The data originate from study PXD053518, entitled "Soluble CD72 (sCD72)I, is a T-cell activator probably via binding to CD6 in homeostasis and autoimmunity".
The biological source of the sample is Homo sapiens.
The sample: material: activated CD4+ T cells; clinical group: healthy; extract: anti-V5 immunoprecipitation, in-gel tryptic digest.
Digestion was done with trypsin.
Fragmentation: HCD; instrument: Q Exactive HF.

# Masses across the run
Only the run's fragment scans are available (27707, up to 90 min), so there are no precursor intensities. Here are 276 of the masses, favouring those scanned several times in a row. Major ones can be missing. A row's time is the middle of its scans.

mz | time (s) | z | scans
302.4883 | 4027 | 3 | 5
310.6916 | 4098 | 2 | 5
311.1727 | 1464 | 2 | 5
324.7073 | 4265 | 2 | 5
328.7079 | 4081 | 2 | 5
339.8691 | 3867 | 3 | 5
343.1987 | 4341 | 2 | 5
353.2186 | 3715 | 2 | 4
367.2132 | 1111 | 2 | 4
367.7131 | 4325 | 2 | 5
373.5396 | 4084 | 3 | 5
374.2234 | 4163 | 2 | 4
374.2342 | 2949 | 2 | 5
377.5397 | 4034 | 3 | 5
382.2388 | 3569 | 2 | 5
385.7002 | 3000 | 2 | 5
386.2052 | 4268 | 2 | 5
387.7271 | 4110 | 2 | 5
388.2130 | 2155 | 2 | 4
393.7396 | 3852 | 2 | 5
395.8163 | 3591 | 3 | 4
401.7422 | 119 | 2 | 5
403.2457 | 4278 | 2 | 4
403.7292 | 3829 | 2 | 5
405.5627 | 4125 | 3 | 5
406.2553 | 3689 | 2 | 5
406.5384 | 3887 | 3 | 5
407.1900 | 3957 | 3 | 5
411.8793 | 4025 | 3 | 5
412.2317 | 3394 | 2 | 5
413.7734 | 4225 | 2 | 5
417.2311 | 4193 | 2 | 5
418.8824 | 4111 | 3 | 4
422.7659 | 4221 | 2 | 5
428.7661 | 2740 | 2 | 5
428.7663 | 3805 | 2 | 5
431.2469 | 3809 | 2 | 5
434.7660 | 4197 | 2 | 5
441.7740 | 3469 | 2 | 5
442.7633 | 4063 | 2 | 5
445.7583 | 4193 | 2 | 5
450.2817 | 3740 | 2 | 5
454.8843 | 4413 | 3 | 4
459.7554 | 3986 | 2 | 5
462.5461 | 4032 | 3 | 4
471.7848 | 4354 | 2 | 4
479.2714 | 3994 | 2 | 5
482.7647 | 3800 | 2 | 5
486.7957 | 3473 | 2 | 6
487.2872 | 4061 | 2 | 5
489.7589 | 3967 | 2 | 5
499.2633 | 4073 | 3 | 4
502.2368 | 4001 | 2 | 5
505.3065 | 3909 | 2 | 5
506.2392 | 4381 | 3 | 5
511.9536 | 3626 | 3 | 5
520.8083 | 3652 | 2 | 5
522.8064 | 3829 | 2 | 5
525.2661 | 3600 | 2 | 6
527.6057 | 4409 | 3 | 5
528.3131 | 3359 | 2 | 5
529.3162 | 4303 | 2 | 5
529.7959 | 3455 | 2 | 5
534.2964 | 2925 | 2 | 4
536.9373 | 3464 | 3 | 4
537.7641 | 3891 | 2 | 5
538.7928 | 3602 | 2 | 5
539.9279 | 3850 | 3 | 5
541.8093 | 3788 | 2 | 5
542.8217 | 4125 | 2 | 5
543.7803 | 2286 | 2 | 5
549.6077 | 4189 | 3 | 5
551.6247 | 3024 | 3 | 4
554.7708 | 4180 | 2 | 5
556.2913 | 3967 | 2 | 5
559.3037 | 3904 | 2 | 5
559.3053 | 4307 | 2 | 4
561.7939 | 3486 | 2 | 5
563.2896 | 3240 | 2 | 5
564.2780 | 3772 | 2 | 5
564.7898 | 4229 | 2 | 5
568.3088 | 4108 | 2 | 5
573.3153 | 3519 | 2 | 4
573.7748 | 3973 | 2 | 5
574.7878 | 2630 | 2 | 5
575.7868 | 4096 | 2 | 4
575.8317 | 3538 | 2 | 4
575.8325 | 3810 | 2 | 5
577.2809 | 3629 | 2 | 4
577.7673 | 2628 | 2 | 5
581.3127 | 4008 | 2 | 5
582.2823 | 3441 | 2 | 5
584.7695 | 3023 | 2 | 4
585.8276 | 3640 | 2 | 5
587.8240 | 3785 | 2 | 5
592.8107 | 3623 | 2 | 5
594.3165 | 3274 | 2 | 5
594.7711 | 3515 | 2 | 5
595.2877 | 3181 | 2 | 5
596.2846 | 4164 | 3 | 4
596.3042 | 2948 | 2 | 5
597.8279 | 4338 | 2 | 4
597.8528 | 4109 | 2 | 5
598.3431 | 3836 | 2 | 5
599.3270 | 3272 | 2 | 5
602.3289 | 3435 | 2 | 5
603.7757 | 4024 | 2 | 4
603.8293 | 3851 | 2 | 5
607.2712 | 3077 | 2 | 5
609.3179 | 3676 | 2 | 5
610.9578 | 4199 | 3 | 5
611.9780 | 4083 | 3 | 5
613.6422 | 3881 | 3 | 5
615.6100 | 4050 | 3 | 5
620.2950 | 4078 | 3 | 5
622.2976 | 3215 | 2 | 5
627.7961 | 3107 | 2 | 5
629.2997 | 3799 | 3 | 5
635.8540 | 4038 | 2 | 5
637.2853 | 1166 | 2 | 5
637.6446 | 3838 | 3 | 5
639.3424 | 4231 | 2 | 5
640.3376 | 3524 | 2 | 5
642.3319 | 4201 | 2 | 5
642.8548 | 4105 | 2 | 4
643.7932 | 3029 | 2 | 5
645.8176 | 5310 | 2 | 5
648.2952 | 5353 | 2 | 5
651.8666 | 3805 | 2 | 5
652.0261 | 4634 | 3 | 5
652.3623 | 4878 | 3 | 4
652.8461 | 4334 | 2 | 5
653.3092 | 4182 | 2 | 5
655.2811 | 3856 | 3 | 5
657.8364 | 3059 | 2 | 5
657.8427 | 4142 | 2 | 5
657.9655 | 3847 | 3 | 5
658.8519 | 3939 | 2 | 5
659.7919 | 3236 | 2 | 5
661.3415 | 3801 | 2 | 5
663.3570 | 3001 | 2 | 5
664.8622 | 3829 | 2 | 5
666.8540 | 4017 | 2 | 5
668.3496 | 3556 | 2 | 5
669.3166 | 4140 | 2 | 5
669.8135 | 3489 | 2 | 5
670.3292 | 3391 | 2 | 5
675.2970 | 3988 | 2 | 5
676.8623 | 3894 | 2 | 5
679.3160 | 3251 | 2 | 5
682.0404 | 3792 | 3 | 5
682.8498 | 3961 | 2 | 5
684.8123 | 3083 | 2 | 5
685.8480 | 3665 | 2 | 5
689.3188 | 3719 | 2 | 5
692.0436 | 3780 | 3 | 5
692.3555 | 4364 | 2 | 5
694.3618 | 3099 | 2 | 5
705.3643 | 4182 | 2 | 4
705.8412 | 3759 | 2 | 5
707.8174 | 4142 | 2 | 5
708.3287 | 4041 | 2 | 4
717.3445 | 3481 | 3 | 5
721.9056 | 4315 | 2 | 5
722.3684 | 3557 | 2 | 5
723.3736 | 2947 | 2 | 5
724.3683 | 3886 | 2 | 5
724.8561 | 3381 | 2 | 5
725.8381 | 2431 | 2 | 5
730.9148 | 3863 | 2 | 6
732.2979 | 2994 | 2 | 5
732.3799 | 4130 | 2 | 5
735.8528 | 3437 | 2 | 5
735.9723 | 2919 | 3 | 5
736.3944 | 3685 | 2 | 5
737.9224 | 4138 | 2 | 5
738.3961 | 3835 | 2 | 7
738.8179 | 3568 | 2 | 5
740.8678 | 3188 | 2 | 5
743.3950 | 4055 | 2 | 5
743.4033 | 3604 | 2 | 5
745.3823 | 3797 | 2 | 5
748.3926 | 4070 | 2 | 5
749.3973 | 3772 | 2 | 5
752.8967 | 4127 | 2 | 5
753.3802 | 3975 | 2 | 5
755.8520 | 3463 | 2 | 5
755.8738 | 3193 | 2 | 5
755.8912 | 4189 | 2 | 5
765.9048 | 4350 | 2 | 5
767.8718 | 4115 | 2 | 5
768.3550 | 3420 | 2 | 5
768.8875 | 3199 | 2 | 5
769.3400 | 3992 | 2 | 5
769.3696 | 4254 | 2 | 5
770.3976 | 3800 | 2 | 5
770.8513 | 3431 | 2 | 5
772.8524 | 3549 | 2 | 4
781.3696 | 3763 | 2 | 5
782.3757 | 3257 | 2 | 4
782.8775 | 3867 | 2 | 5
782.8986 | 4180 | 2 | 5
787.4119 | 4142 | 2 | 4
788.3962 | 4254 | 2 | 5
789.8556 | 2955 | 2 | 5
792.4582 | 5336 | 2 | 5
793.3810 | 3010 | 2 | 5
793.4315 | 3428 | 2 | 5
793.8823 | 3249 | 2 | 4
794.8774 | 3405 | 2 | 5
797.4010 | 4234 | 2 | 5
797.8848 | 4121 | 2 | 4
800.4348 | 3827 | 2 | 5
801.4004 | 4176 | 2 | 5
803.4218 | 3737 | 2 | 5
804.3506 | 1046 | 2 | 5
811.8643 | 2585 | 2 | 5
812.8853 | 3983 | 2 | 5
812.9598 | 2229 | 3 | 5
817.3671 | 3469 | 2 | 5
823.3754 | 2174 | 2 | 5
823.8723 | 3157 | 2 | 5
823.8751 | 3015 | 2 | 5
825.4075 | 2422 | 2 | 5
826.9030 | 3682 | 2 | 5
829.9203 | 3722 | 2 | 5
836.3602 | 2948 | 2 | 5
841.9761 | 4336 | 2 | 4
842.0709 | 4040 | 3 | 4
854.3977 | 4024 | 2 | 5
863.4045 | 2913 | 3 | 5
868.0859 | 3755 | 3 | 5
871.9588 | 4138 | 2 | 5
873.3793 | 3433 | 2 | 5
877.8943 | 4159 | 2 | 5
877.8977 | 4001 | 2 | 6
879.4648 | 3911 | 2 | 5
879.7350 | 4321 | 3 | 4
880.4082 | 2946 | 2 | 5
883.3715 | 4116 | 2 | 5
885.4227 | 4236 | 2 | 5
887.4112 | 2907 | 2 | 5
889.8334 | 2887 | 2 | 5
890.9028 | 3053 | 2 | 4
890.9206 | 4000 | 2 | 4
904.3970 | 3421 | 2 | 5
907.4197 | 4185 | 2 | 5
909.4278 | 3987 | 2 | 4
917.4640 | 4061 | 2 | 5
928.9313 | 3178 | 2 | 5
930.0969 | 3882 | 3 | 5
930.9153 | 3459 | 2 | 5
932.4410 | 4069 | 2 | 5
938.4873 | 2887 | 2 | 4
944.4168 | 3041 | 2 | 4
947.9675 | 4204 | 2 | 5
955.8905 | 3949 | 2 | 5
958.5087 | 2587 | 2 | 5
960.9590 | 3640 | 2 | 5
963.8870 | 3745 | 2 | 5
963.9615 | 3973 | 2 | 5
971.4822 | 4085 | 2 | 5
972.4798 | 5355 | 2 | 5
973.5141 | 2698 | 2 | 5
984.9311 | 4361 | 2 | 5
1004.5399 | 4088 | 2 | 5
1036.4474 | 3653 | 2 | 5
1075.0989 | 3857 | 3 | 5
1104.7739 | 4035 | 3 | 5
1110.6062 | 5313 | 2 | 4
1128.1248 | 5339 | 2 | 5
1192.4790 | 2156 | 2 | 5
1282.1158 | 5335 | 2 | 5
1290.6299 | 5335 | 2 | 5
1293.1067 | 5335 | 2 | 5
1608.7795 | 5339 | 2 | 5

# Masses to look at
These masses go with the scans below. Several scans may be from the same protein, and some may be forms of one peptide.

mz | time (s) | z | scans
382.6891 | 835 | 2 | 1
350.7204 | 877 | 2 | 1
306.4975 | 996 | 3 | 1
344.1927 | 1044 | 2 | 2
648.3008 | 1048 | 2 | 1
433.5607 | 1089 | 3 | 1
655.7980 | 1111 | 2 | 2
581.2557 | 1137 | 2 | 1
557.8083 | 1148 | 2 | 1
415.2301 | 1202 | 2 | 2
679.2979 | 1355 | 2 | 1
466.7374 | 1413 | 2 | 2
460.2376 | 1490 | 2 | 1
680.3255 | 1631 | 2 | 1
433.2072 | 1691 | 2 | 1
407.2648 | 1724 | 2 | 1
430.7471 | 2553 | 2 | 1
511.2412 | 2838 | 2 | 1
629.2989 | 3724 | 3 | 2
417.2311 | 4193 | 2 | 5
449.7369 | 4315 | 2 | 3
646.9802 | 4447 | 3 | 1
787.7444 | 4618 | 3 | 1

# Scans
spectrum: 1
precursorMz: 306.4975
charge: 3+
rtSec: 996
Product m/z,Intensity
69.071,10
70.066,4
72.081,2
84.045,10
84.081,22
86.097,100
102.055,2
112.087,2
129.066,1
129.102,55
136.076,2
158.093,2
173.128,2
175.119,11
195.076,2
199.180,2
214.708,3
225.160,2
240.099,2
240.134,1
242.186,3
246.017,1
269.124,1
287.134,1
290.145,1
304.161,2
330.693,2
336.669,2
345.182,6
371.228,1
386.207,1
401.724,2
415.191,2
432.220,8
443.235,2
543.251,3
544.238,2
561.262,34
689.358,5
Rank 1: LSREQER, fairly confident
Peaks accounted for: 86.097: imm(L/I); 561.262: y4; 175.119: y1; 84.045: imm(E-H2O); 432.220: y3; 543.251: y4-H2O; 102.055: imm(E); 112.087: imm(R-NH3); 304.161: y2; 173.128: a2; 544.238: y4-NH3; 415.191: y3-NH3; 158.093: y1-NH3; 287.134: y2-NH3

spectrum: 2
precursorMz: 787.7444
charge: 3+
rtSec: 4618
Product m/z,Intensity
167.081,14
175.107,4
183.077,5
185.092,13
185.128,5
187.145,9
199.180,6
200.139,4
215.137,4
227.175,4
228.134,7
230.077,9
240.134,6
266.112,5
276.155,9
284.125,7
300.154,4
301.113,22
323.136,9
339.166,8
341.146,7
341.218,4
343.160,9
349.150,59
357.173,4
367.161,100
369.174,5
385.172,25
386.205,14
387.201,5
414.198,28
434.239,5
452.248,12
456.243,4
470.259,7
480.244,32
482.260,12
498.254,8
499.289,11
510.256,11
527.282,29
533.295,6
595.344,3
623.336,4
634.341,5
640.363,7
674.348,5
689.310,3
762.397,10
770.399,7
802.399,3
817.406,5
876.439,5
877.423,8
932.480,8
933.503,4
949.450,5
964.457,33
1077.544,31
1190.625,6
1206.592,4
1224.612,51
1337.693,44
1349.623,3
Rank 1: (pyro)-QATTIIADNIIFLSDQTKEKE, confident
Peaks accounted for: 367.161: b4-H2O; 1224.612: y10; 1337.693: y11; 964.457: y8; 480.244: b5-H2O; 1077.544: y9; 414.198: int(IADN); 385.172: b4; 301.113: int(ADN); 762.397: y6; 187.145: int(TI-CO); 276.155: y2; 343.160: int(DNI); 230.077: int(DN); 498.254: b5; 932.480: y16++; 877.423: y7; 470.259: a5; 284.125: b3; 228.134: int(NI); 199.180: int(II-CO); 533.295: y4; 634.341: y5; 185.128: int(IA); 183.077: b2; 266.112: b3-H2O; 227.175: int(II); 341.218: int(NII); 1206.592: y10-H2O; 200.139: int(NI-CO); 300.154: int(IAD); 215.137: int(TI); 456.243: int(DNII)

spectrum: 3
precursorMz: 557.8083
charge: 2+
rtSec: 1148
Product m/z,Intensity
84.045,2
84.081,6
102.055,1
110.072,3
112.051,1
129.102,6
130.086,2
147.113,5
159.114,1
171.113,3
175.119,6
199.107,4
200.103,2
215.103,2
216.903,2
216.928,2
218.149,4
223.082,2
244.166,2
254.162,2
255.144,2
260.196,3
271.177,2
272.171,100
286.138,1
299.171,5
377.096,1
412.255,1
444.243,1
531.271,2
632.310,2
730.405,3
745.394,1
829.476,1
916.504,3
Rank 1: TPSVAKSPEAK, confident
Peaks accounted for: 129.102: y1-H2O; 84.081: imm(K-NH3); 147.113: y1; 218.149: y2; 199.107: b2; 171.113: a2; 730.405: y7; 916.504: y9; 130.086: y1-NH3; 531.271: y5; 84.045: imm(E-H2O); 829.476: y8; 286.138: b3; 102.055: imm(E); 444.243: y4

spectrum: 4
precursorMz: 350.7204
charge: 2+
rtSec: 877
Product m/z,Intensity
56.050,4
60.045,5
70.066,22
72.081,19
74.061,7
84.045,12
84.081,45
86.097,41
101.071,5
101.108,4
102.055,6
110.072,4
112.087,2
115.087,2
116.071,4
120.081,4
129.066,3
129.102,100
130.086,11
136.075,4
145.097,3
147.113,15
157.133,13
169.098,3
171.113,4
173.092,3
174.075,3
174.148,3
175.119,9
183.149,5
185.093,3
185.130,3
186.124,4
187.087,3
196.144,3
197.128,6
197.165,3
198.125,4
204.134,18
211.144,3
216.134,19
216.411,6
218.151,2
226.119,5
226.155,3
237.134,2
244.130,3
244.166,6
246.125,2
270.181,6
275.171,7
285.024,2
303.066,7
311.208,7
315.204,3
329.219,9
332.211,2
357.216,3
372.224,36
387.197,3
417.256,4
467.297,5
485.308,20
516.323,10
Rank 1: SKLPAGK, confident
Peaks accounted for: 129.102: y1-H2O; 84.081: imm(K-NH3); 86.097: imm(L/I); 372.224: y4; 70.066: imm(P); 485.308: y5; 216.134: b2; 204.134: y2; 147.113: y1; 130.086: y1-NH3; 329.219: b3; 311.208: b3-H2O; 275.171: y3; 60.045: a1; 226.119: int(PAG); 186.124: y2-H2O; 198.125: b2-H2O; 101.108: imm(K)

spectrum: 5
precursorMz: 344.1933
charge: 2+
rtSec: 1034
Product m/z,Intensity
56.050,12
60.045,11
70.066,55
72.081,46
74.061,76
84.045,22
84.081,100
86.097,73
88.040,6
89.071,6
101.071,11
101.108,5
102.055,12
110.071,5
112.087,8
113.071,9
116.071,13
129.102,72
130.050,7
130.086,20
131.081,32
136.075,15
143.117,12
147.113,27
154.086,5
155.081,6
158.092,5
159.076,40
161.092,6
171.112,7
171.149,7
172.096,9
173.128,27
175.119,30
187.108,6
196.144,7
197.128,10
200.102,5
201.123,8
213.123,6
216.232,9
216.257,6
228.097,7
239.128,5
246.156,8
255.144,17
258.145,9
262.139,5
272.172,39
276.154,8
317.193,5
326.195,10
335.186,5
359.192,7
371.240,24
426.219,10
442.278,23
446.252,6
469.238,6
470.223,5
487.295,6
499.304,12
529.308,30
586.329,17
Rank 1: TGSAVPR, confident
Peaks accounted for: 74.061: a1; 70.066: imm(P); 72.081: imm(V); 159.076: b2; 272.172: y2; 131.081: a2; 529.308: y5; 175.119: y1; 371.240: y3; 442.278: y4; 586.329: y6; 255.144: y2-NH3; 60.045: imm(S); 258.145: int(SAV); 112.087: imm(R-NH3); 228.097: b3-H2O; 158.092: y1-NH3; 335.186: precursor-H2O++

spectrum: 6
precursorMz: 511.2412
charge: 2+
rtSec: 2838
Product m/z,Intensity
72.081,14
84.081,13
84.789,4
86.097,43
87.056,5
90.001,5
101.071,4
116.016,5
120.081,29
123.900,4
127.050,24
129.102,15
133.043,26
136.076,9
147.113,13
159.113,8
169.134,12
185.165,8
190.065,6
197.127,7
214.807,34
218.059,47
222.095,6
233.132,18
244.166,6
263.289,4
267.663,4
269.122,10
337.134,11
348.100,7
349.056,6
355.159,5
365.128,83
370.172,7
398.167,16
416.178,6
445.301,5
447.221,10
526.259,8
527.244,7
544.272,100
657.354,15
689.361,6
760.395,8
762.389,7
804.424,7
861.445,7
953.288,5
Rank 1: C(cam)GFLPGNEK, confident
Peaks accounted for: 544.272: y5; 365.128: b3; 218.059: b2; 86.097: imm(L/I); 120.081: imm(F); 133.043: a1; 398.167: int(PGNE); 129.102: y1-H2O; 657.354: y6; 147.113: y1; 84.081: imm(K-NH3); 337.134: a3; 447.221: y4; 269.122: int(PGN); 526.259: y5-H2O; 861.445: y8; 804.424: y7; 527.244: y5-NH3; 190.065: a2; 87.056: imm(N)

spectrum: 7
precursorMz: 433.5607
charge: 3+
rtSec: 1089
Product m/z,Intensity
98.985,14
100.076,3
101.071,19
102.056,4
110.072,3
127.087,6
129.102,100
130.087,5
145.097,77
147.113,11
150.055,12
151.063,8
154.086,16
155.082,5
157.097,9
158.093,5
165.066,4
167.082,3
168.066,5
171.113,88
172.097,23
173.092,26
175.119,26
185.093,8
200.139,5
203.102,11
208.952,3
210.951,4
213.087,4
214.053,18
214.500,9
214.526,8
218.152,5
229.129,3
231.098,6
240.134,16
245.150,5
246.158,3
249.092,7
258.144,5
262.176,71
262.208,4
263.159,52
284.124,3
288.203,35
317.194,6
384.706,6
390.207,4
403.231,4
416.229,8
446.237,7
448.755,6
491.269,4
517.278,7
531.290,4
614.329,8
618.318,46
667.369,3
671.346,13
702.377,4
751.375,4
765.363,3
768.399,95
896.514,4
Rank 1: TATEKPGPAEAAR, confident
Peaks accounted for: 768.399: y8; 145.097: a2; 173.092: b2; 175.119: y1; 671.346: y7; 614.329: y6; 446.237: y4; 517.278: y5; 384.706: y8++; 317.194: y3; 448.755: y9++; 155.082: b2-H2O; 158.093: y1-NH3; 102.056: imm(E); 751.375: y8-NH3; 229.129: y2-NH3; 765.363: b8-NH3; 246.158: y2

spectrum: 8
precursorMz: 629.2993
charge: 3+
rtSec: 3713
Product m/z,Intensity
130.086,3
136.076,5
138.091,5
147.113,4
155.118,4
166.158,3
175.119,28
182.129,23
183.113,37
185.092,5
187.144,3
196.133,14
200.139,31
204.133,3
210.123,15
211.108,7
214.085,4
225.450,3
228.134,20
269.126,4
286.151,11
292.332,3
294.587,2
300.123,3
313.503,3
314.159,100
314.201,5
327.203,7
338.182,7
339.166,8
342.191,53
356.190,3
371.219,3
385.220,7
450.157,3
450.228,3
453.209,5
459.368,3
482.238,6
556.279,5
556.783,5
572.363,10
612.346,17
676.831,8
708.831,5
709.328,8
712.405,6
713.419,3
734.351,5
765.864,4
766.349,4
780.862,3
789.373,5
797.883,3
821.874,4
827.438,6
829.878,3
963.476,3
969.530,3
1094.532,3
Rank 1: QVQNGPSPDEM(ox)DIQRR, fairly confident
Peaks accounted for: 200.139: a2; 175.119: y1; 228.134: b2; 210.123: b2-H2O; 572.363: y4; 339.166: b3-NH3; 676.831: y12-CH4SO++; 709.328: y12++ iso1; 338.182: b3-H2O; 211.108: b2-NH3; 482.238: y7++; 708.831: y12++; 453.209: b4-NH3; 765.864: y13++; 269.126: int(NGP); 797.883: y14-CH4SO++; 829.878: y14++; 963.476: y7; 356.190: b3

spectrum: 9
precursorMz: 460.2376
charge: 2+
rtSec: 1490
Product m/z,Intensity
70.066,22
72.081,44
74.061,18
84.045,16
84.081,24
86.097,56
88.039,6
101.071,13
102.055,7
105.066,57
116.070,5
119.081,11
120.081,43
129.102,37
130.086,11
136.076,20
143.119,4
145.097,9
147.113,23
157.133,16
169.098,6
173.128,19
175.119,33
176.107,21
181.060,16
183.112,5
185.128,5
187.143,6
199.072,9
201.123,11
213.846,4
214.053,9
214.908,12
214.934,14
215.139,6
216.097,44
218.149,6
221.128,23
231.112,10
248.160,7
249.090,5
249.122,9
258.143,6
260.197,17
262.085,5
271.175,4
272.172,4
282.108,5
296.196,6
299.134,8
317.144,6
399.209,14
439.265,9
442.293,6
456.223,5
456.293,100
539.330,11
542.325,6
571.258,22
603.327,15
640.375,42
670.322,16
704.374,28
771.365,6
Rank 1: SQTM(ox)PALR, confident
Peaks accounted for: 456.293: y4; 86.097: imm(L/I); 216.097: b2; 640.375: y6-CH4SO; 175.119: y1; 704.374: y6; 70.066: imm(P); 74.061: imm(T); 84.045: imm(Q-NH3); 603.327: y5; 101.071: imm(Q); 539.330: y5-CH4SO; 199.072: b2-NH3; 439.265: y4-NH3; 299.134: b3-H2O; 317.144: b3; 271.175: y2-NH3

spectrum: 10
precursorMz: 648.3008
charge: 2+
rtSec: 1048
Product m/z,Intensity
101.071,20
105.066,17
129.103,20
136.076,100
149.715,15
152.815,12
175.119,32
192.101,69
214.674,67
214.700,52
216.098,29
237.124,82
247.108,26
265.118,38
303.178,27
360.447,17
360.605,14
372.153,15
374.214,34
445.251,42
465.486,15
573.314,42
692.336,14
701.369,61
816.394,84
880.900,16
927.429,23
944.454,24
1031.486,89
Rank 1: YTSQDQQAAQR, confident
Peaks accounted for: 136.076: imm(Y); 1031.486: y9; 816.394: y7; 237.124: a2; 701.369: y6; 573.314: y5; 445.251: y4; 265.118: b2; 374.214: y3; 175.119: y1; 216.098: int(SQ); 303.178: y2; 247.108: b2-H2O; 944.454: y8; 927.429: y8-NH3; 101.071: imm(Q); 372.153: int(QDQ)

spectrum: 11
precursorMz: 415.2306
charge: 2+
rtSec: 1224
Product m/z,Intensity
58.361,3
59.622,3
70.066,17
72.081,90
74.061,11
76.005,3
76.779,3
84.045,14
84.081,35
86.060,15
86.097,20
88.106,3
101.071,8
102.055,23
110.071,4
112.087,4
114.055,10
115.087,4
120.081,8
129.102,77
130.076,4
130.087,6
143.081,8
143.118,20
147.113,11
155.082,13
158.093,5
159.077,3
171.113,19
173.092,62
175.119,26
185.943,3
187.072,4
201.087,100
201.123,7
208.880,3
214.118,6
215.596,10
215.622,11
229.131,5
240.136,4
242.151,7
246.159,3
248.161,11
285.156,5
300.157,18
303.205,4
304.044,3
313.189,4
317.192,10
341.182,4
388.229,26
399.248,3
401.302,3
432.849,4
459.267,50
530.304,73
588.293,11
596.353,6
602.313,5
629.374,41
Rank 1: AEVAAAAAR, confident
Peaks accounted for: 201.087: b2; 72.081: imm(V); 530.304: y6; 173.092: a2; 459.267: y5; 629.374: y7; 388.229: y4; 175.119: y1; 102.055: imm(E); 143.118: int(VA-CO); 171.113: int(VA); 300.157: b3; 84.045: imm(E-H2O); 317.192: y3; 143.081: int(AA); 242.151: int(VAA); 214.118: int(AAA); 285.156: int(AAAA); 158.093: y1-NH3; 229.131: y2-NH3; 313.189: int(VAAA); 115.087: int(AA-CO); 112.087: imm(R-NH3); 246.159: y2

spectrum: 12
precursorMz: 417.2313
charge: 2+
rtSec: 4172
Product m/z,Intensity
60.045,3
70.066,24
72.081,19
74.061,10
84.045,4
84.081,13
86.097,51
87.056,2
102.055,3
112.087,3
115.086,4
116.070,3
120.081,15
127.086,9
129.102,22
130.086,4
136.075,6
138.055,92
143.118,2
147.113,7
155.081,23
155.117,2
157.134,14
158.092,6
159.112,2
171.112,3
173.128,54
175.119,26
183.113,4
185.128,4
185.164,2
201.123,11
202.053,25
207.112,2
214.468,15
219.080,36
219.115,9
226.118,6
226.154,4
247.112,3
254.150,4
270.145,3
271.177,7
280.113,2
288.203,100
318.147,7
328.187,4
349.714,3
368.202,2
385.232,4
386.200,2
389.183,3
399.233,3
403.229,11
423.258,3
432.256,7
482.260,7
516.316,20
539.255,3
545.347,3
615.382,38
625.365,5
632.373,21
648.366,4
Rank 1: AM(ox)VLDLR, confident
Peaks accounted for: 288.203: y2; 86.097: imm(L/I); 615.382: y5; 219.080: b2; 175.119: y1; 155.081: b2-CH4SO; 516.316: y4; 72.081: imm(V); 403.229: y3; 271.177: y2-NH3; 482.260: b5-CH4SO; 318.147: b3; 158.092: y1-NH3; 254.150: b3-CH4SO; 328.187: int(VLD); 385.232: precursor-CH4SO++; 112.087: imm(R-NH3); 386.200: y3-NH3

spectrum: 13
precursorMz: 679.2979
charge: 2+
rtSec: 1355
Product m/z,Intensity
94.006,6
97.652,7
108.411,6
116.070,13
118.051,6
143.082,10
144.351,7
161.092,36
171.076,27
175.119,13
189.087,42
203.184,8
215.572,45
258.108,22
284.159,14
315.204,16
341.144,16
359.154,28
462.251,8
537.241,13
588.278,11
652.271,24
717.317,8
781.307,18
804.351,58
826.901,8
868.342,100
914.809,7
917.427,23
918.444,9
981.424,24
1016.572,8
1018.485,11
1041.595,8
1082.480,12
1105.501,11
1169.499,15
Rank 1: TSSTLSEDQM(ox)SR, confident
Peaks accounted for: 868.342: y7; 189.087: b2; 161.092: a2; 359.154: b4-H2O; 171.076: b2-H2O; 981.424: y8; 652.271: y5; 917.427: y8-CH4SO; 258.108: b3-H2O; 781.307: y6; 1169.499: y10; 537.241: y4; 175.119: y1; 1082.480: y9; 1105.501: y10-CH4SO; 717.317: y6-CH4SO

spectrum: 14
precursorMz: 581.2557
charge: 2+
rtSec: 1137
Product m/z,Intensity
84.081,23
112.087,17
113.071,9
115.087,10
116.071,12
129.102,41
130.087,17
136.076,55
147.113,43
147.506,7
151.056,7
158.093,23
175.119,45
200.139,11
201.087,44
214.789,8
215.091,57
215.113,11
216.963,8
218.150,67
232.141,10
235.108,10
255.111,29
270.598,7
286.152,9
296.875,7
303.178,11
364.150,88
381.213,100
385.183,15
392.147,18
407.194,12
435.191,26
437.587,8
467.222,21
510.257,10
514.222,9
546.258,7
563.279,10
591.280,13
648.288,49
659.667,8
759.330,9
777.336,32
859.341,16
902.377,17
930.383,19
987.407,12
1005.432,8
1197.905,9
Rank 1: (ac)-ADREGGC(cam)AAGR, confident
Peaks accounted for: 648.288: y7; 175.119: y1; 201.087: a2; 777.336: y8; 158.093: y1-NH3; 467.222: y9++; 930.383: b9; 902.377: a9; 112.087: imm(R-NH3); 859.341: b8; 385.183: b3; 987.407: b10; 215.113: y2-NH3; 303.178: y3; 232.141: y2; 514.222: b4; 759.330: y8-H2O; 286.152: y3-NH3

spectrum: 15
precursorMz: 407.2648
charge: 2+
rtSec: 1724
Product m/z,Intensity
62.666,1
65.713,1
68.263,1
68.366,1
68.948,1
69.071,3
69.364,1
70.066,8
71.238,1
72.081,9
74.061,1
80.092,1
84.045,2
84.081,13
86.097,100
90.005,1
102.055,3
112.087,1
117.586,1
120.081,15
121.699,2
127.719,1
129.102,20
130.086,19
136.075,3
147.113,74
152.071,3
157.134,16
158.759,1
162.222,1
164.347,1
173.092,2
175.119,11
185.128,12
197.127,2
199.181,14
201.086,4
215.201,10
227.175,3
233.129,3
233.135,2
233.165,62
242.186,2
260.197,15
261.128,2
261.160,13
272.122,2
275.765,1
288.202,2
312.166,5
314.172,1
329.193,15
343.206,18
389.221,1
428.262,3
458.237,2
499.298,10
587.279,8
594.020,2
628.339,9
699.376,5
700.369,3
Rank 1: unassigned

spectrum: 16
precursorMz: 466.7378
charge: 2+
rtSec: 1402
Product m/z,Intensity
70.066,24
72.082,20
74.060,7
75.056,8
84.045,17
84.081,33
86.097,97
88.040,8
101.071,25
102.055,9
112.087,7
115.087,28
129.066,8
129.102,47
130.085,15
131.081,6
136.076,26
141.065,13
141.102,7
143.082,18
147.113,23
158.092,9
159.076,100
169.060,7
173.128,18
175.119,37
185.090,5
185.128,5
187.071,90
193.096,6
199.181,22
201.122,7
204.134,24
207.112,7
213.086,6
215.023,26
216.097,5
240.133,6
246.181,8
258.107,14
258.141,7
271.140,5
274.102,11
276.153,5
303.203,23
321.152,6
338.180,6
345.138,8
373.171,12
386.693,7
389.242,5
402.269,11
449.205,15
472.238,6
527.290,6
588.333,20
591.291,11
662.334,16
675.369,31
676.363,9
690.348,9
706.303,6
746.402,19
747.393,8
Rank 1: DAASGEVVGK, confident
Peaks accounted for: 159.076: a2; 187.071: b2; 129.102: y1-H2O; 84.081: imm(K-NH3); 675.369: y7; 204.134: y2; 147.113: y1; 303.203: y3; 72.082: imm(V); 588.333: y6; 746.402: y8; 84.045: imm(E-H2O); 130.085: y1-NH3; 258.107: b3; 373.171: int(SGEV); 274.102: int(SGE); 402.269: y4; 102.055: imm(E); 345.138: b4; 88.040: a1; 169.060: b2-H2O; 216.097: int(ASG)

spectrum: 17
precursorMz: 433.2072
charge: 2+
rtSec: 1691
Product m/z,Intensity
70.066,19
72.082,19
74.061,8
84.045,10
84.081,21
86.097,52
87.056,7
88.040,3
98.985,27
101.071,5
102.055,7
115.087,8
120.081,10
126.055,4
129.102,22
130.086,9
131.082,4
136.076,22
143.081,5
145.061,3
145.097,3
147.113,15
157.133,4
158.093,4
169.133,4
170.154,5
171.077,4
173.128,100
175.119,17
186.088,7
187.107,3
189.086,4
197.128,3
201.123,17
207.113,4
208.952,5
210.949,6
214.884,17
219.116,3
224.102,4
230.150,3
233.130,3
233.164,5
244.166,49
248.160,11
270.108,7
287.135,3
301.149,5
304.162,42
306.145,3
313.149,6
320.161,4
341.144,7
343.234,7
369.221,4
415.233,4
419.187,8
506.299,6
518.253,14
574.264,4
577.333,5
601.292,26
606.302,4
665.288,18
Rank 1: SLM(ox)VDER, confident
Peaks accounted for: 173.128: a2; 86.097: imm(L/I); 304.162: y2; 601.292: y5-CH4SO; 72.082: imm(V); 665.288: y5; 201.123: b2; 175.119: y1; 518.253: y4; 84.045: imm(E-H2O); 419.187: y3; 102.055: imm(E); 158.093: y1-NH3; 320.161: a3; 287.135: y2-NH3; 88.040: imm(D)

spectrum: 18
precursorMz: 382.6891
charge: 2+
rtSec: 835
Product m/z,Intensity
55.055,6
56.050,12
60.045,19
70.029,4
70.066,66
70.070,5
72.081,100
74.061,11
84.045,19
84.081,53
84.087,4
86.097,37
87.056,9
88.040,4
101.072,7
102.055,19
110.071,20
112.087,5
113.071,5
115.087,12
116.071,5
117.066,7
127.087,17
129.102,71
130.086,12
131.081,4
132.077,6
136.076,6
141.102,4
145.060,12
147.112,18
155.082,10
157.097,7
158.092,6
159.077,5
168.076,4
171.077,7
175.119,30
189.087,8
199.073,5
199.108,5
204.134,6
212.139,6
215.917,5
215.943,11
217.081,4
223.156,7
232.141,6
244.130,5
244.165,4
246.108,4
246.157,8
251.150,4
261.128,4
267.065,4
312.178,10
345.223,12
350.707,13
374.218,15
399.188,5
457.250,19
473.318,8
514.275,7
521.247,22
Rank 1: SGVM(ox)QAR, fairly confident
Peaks accounted for: 72.081: imm(V); 175.119: y1; 521.247: y4; 60.045: a1; 84.045: imm(Q-NH3); 457.250: y4-CH4SO; 374.218: y3; 145.060: b2; 246.157: y2; 117.066: a2; 101.072: imm(Q); 158.092: y1-NH3; 112.087: imm(R-NH3); 244.130: b3; 261.128: y4++

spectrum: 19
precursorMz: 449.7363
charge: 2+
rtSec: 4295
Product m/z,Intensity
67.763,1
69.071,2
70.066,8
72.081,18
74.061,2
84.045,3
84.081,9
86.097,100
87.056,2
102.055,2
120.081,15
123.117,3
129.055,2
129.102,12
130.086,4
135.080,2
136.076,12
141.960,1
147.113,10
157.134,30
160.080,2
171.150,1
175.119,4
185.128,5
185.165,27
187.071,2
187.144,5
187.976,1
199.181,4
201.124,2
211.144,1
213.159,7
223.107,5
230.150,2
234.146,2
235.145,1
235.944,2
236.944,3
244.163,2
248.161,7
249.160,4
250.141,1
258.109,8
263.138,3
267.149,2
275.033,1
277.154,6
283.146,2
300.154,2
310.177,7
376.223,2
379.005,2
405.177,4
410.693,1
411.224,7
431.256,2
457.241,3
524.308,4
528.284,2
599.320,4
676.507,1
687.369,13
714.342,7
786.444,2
Rank 1: ALDAAFYK, confident
Peaks accounted for: 86.097: imm(L/I); 157.134: a2; 120.081: imm(F); 129.102: y1-H2O; 136.076: imm(Y); 147.113: y1; 84.081: imm(K-NH3); 258.109: int(DAA); 714.342: y6; 310.177: y2; 185.128: b2; 130.086: y1-NH3; 599.320: y5; 405.177: int(DAAF); 457.241: y3; 528.284: y4; 300.154: b3; 187.071: int(DA)
Probable co-eluting peptide: IVYLYTK (2+, m/z 450.26): 213.159: b2; 248.161: y2; 376.223: b3; 411.224: y3; 524.308: y4; 687.369: y5; 786.444: y6

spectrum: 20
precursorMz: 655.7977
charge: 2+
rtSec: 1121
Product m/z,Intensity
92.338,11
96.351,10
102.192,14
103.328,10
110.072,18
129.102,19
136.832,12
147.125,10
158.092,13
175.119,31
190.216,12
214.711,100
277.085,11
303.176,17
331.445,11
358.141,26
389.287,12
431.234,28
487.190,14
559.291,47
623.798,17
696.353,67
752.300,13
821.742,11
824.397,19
Rank 1: (pyro)-QVM(ox)EQHQQQR, confident
Peaks accounted for: 696.353: y5; 559.291: y4; 175.119: y1; 431.234: y3; 358.141: b3; 824.397: y6; 110.072: imm(H); 623.798: precursor-CH4SO++; 303.176: y2; 487.190: b4; 158.092: y1-NH3; 752.300: b6; 277.085: int(M(ox)E)

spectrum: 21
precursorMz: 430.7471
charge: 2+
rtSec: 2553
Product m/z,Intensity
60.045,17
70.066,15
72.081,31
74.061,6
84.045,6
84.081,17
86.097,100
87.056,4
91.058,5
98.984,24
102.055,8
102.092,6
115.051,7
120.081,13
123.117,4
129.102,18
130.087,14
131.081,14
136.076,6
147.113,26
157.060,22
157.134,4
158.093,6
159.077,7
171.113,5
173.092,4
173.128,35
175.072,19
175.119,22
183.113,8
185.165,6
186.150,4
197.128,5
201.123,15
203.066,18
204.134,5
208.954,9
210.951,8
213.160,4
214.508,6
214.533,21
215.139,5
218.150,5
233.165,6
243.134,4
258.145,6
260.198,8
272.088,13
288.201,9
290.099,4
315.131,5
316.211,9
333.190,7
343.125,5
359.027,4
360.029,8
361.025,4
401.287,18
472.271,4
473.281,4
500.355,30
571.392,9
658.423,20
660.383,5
Rank 1: SDSAVLLR, confident
Peaks accounted for: 86.097: imm(L/I); 72.081: imm(V); 500.355: y4; 175.119: y1; 658.423: y6; 175.072: a2; 401.287: y3; 203.066: b2; 60.045: a1; 131.081: int(SA-CO); 272.088: b3-H2O; 288.201: y2; 571.392: y5; 159.077: int(SA); 185.165: int(VL-CO); 158.093: y1-NH3; 258.145: int(SAV); 171.113: int(AV); 343.125: b4-H2O; 290.099: b3; 213.160: int(VL)

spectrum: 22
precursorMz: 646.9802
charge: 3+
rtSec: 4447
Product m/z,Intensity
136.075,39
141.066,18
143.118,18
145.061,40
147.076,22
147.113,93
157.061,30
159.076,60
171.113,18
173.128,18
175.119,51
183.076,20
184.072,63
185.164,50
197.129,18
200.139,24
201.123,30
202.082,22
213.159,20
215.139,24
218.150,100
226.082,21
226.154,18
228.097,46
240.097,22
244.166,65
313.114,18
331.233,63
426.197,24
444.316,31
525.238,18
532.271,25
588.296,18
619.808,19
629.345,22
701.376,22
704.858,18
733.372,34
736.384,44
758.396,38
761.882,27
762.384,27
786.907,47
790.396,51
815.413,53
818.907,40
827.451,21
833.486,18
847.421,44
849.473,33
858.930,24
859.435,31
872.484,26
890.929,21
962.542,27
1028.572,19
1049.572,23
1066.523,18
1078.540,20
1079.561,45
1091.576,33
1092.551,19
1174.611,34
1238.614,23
Rank 1: ASSGGGGGGLM(ox)EEM(ox)NKLLAK, confident
Peaks accounted for: 218.150: y2; 147.113: y1; 184.072: int(SGG-H2O); 331.233: y3; 159.076: b2; 815.413: y17-CH4SO++; 790.396: y15++; 786.907: y16-CH4SO++; 228.097: b3-H2O; 847.421: y17++; 818.907: y16++; 758.396: y15-CH4SO++; 733.372: y13++; 1174.611: y10-CH4SO; 1091.576: y9; 444.316: y4; 859.435: y18-CH4SO++ iso1; 201.123: y2-NH3; 762.384: y14++ iso1; 761.882: y14++; 962.542: y8; 858.930: y18-CH4SO++; 200.139: y2-H2O; 1238.614: y10; 701.376: y13-CH4SO++; 202.082: int(SGG); 890.929: y18++; 619.808: y10++; 141.066: b2-H2O; 833.486: y7; 704.858: y12++

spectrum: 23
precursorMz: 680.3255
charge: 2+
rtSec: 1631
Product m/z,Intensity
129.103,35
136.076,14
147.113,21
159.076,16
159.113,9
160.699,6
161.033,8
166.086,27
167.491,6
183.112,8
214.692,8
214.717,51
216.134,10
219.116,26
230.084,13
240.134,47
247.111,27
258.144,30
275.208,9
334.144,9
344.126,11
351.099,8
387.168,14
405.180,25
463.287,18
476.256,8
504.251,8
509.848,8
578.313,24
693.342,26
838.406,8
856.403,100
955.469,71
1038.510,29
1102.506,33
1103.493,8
Rank 1: ASVM(ox)VYDDTSKK, confident
Peaks accounted for: 856.403: y7; 955.469: y8; 240.134: b3-H2O; 129.103: y1-H2O; 1102.506: y9; 258.144: b3; 1038.510: y9-CH4SO; 247.111: int(VM(ox)); 219.116: int(VM(ox)-CO); 693.342: y6; 405.180: b4; 578.313: y5; 147.113: y1; 463.287: y4; 159.076: b2; 136.076: imm(Y); 387.168: b4-H2O; 216.134: int(SK); 275.208: y2; 334.144: int(SVM(ox)); 504.251: b5; 476.256: a5

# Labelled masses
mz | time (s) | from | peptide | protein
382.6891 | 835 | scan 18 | SGVM(ox)QAR | DOCK11
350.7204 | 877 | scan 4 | SKLPAGK | DYNC1LI1
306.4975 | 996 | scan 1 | LSREQER | -
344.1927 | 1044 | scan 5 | TGSAVPR | THOP1
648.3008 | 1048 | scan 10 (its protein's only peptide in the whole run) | YTSQDQQAAQR | GIMAP2 (rests on one peptide)
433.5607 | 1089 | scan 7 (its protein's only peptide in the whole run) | TATEKPGPAEAAR | FDXR (rests on one peptide)
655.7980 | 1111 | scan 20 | (pyro)-QVM(ox)EQHQQQR | EVL
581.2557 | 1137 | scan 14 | (ac)-ADREGGC(cam)AAGR | RUFY1
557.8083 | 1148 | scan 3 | TPSVAKSPEAK | EVL
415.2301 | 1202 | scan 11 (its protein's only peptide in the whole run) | AEVAAAAAR | UBA7 (rests on one peptide)
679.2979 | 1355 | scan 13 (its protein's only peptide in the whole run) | TSSTLSEDQM(ox)SR | PIK3C3 (rests on one peptide)
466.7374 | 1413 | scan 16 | DAASGEVVGK | THOP1
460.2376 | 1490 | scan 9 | SQTM(ox)PALR | DOCK11
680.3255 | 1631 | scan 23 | ASVM(ox)VYDDTSKK | EVL
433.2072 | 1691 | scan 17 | SLM(ox)VDER | APBB1IP
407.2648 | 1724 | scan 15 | not assigned | -
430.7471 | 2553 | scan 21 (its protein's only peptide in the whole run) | SDSAVLLR | ITGA4 (rests on one peptide)
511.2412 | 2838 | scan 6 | C(cam)GFLPGNEK | PSME2
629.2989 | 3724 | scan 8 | QVQNGPSPDEM(ox)DIQRR | EVL
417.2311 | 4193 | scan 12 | AM(ox)VLDLR | PSME2
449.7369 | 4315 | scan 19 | ALDAAFYK | RO60
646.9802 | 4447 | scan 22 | ASSGGGGGGLM(ox)EEM(ox)NKLLAK | EVL
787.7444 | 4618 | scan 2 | (pyro)-QATTIIADNIIFLSDQTKEKE | SSBP1

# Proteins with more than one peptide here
- Scans 3, 8, 20, 22 and 23: 5 peptides of Ena/VASP-like protein (EVL, Q9UI08). These scans cover residues 11-22, 124-149, 258-277 and 343-353 of its 416 residues.
- Scans 5 and 16: 2 peptides of Thimet oligopeptidase (THOP1, P52888). These scans cover residues 401-410 and 527-533 of its 689 residues.
- Scans 6 and 12: 2 peptides of Proteasome activator complex subunit 2 (PSME2, Q9UL46). These scans cover residues 91-99 and 204-210 of its 239 residues.
- Scans 9 and 18: 2 peptides of Dedicator of cytokinesis protein 11 (DOCK11, Q5JSL3). These scans cover residues 1350-1357 and 1360-1366 of its 2073 residues.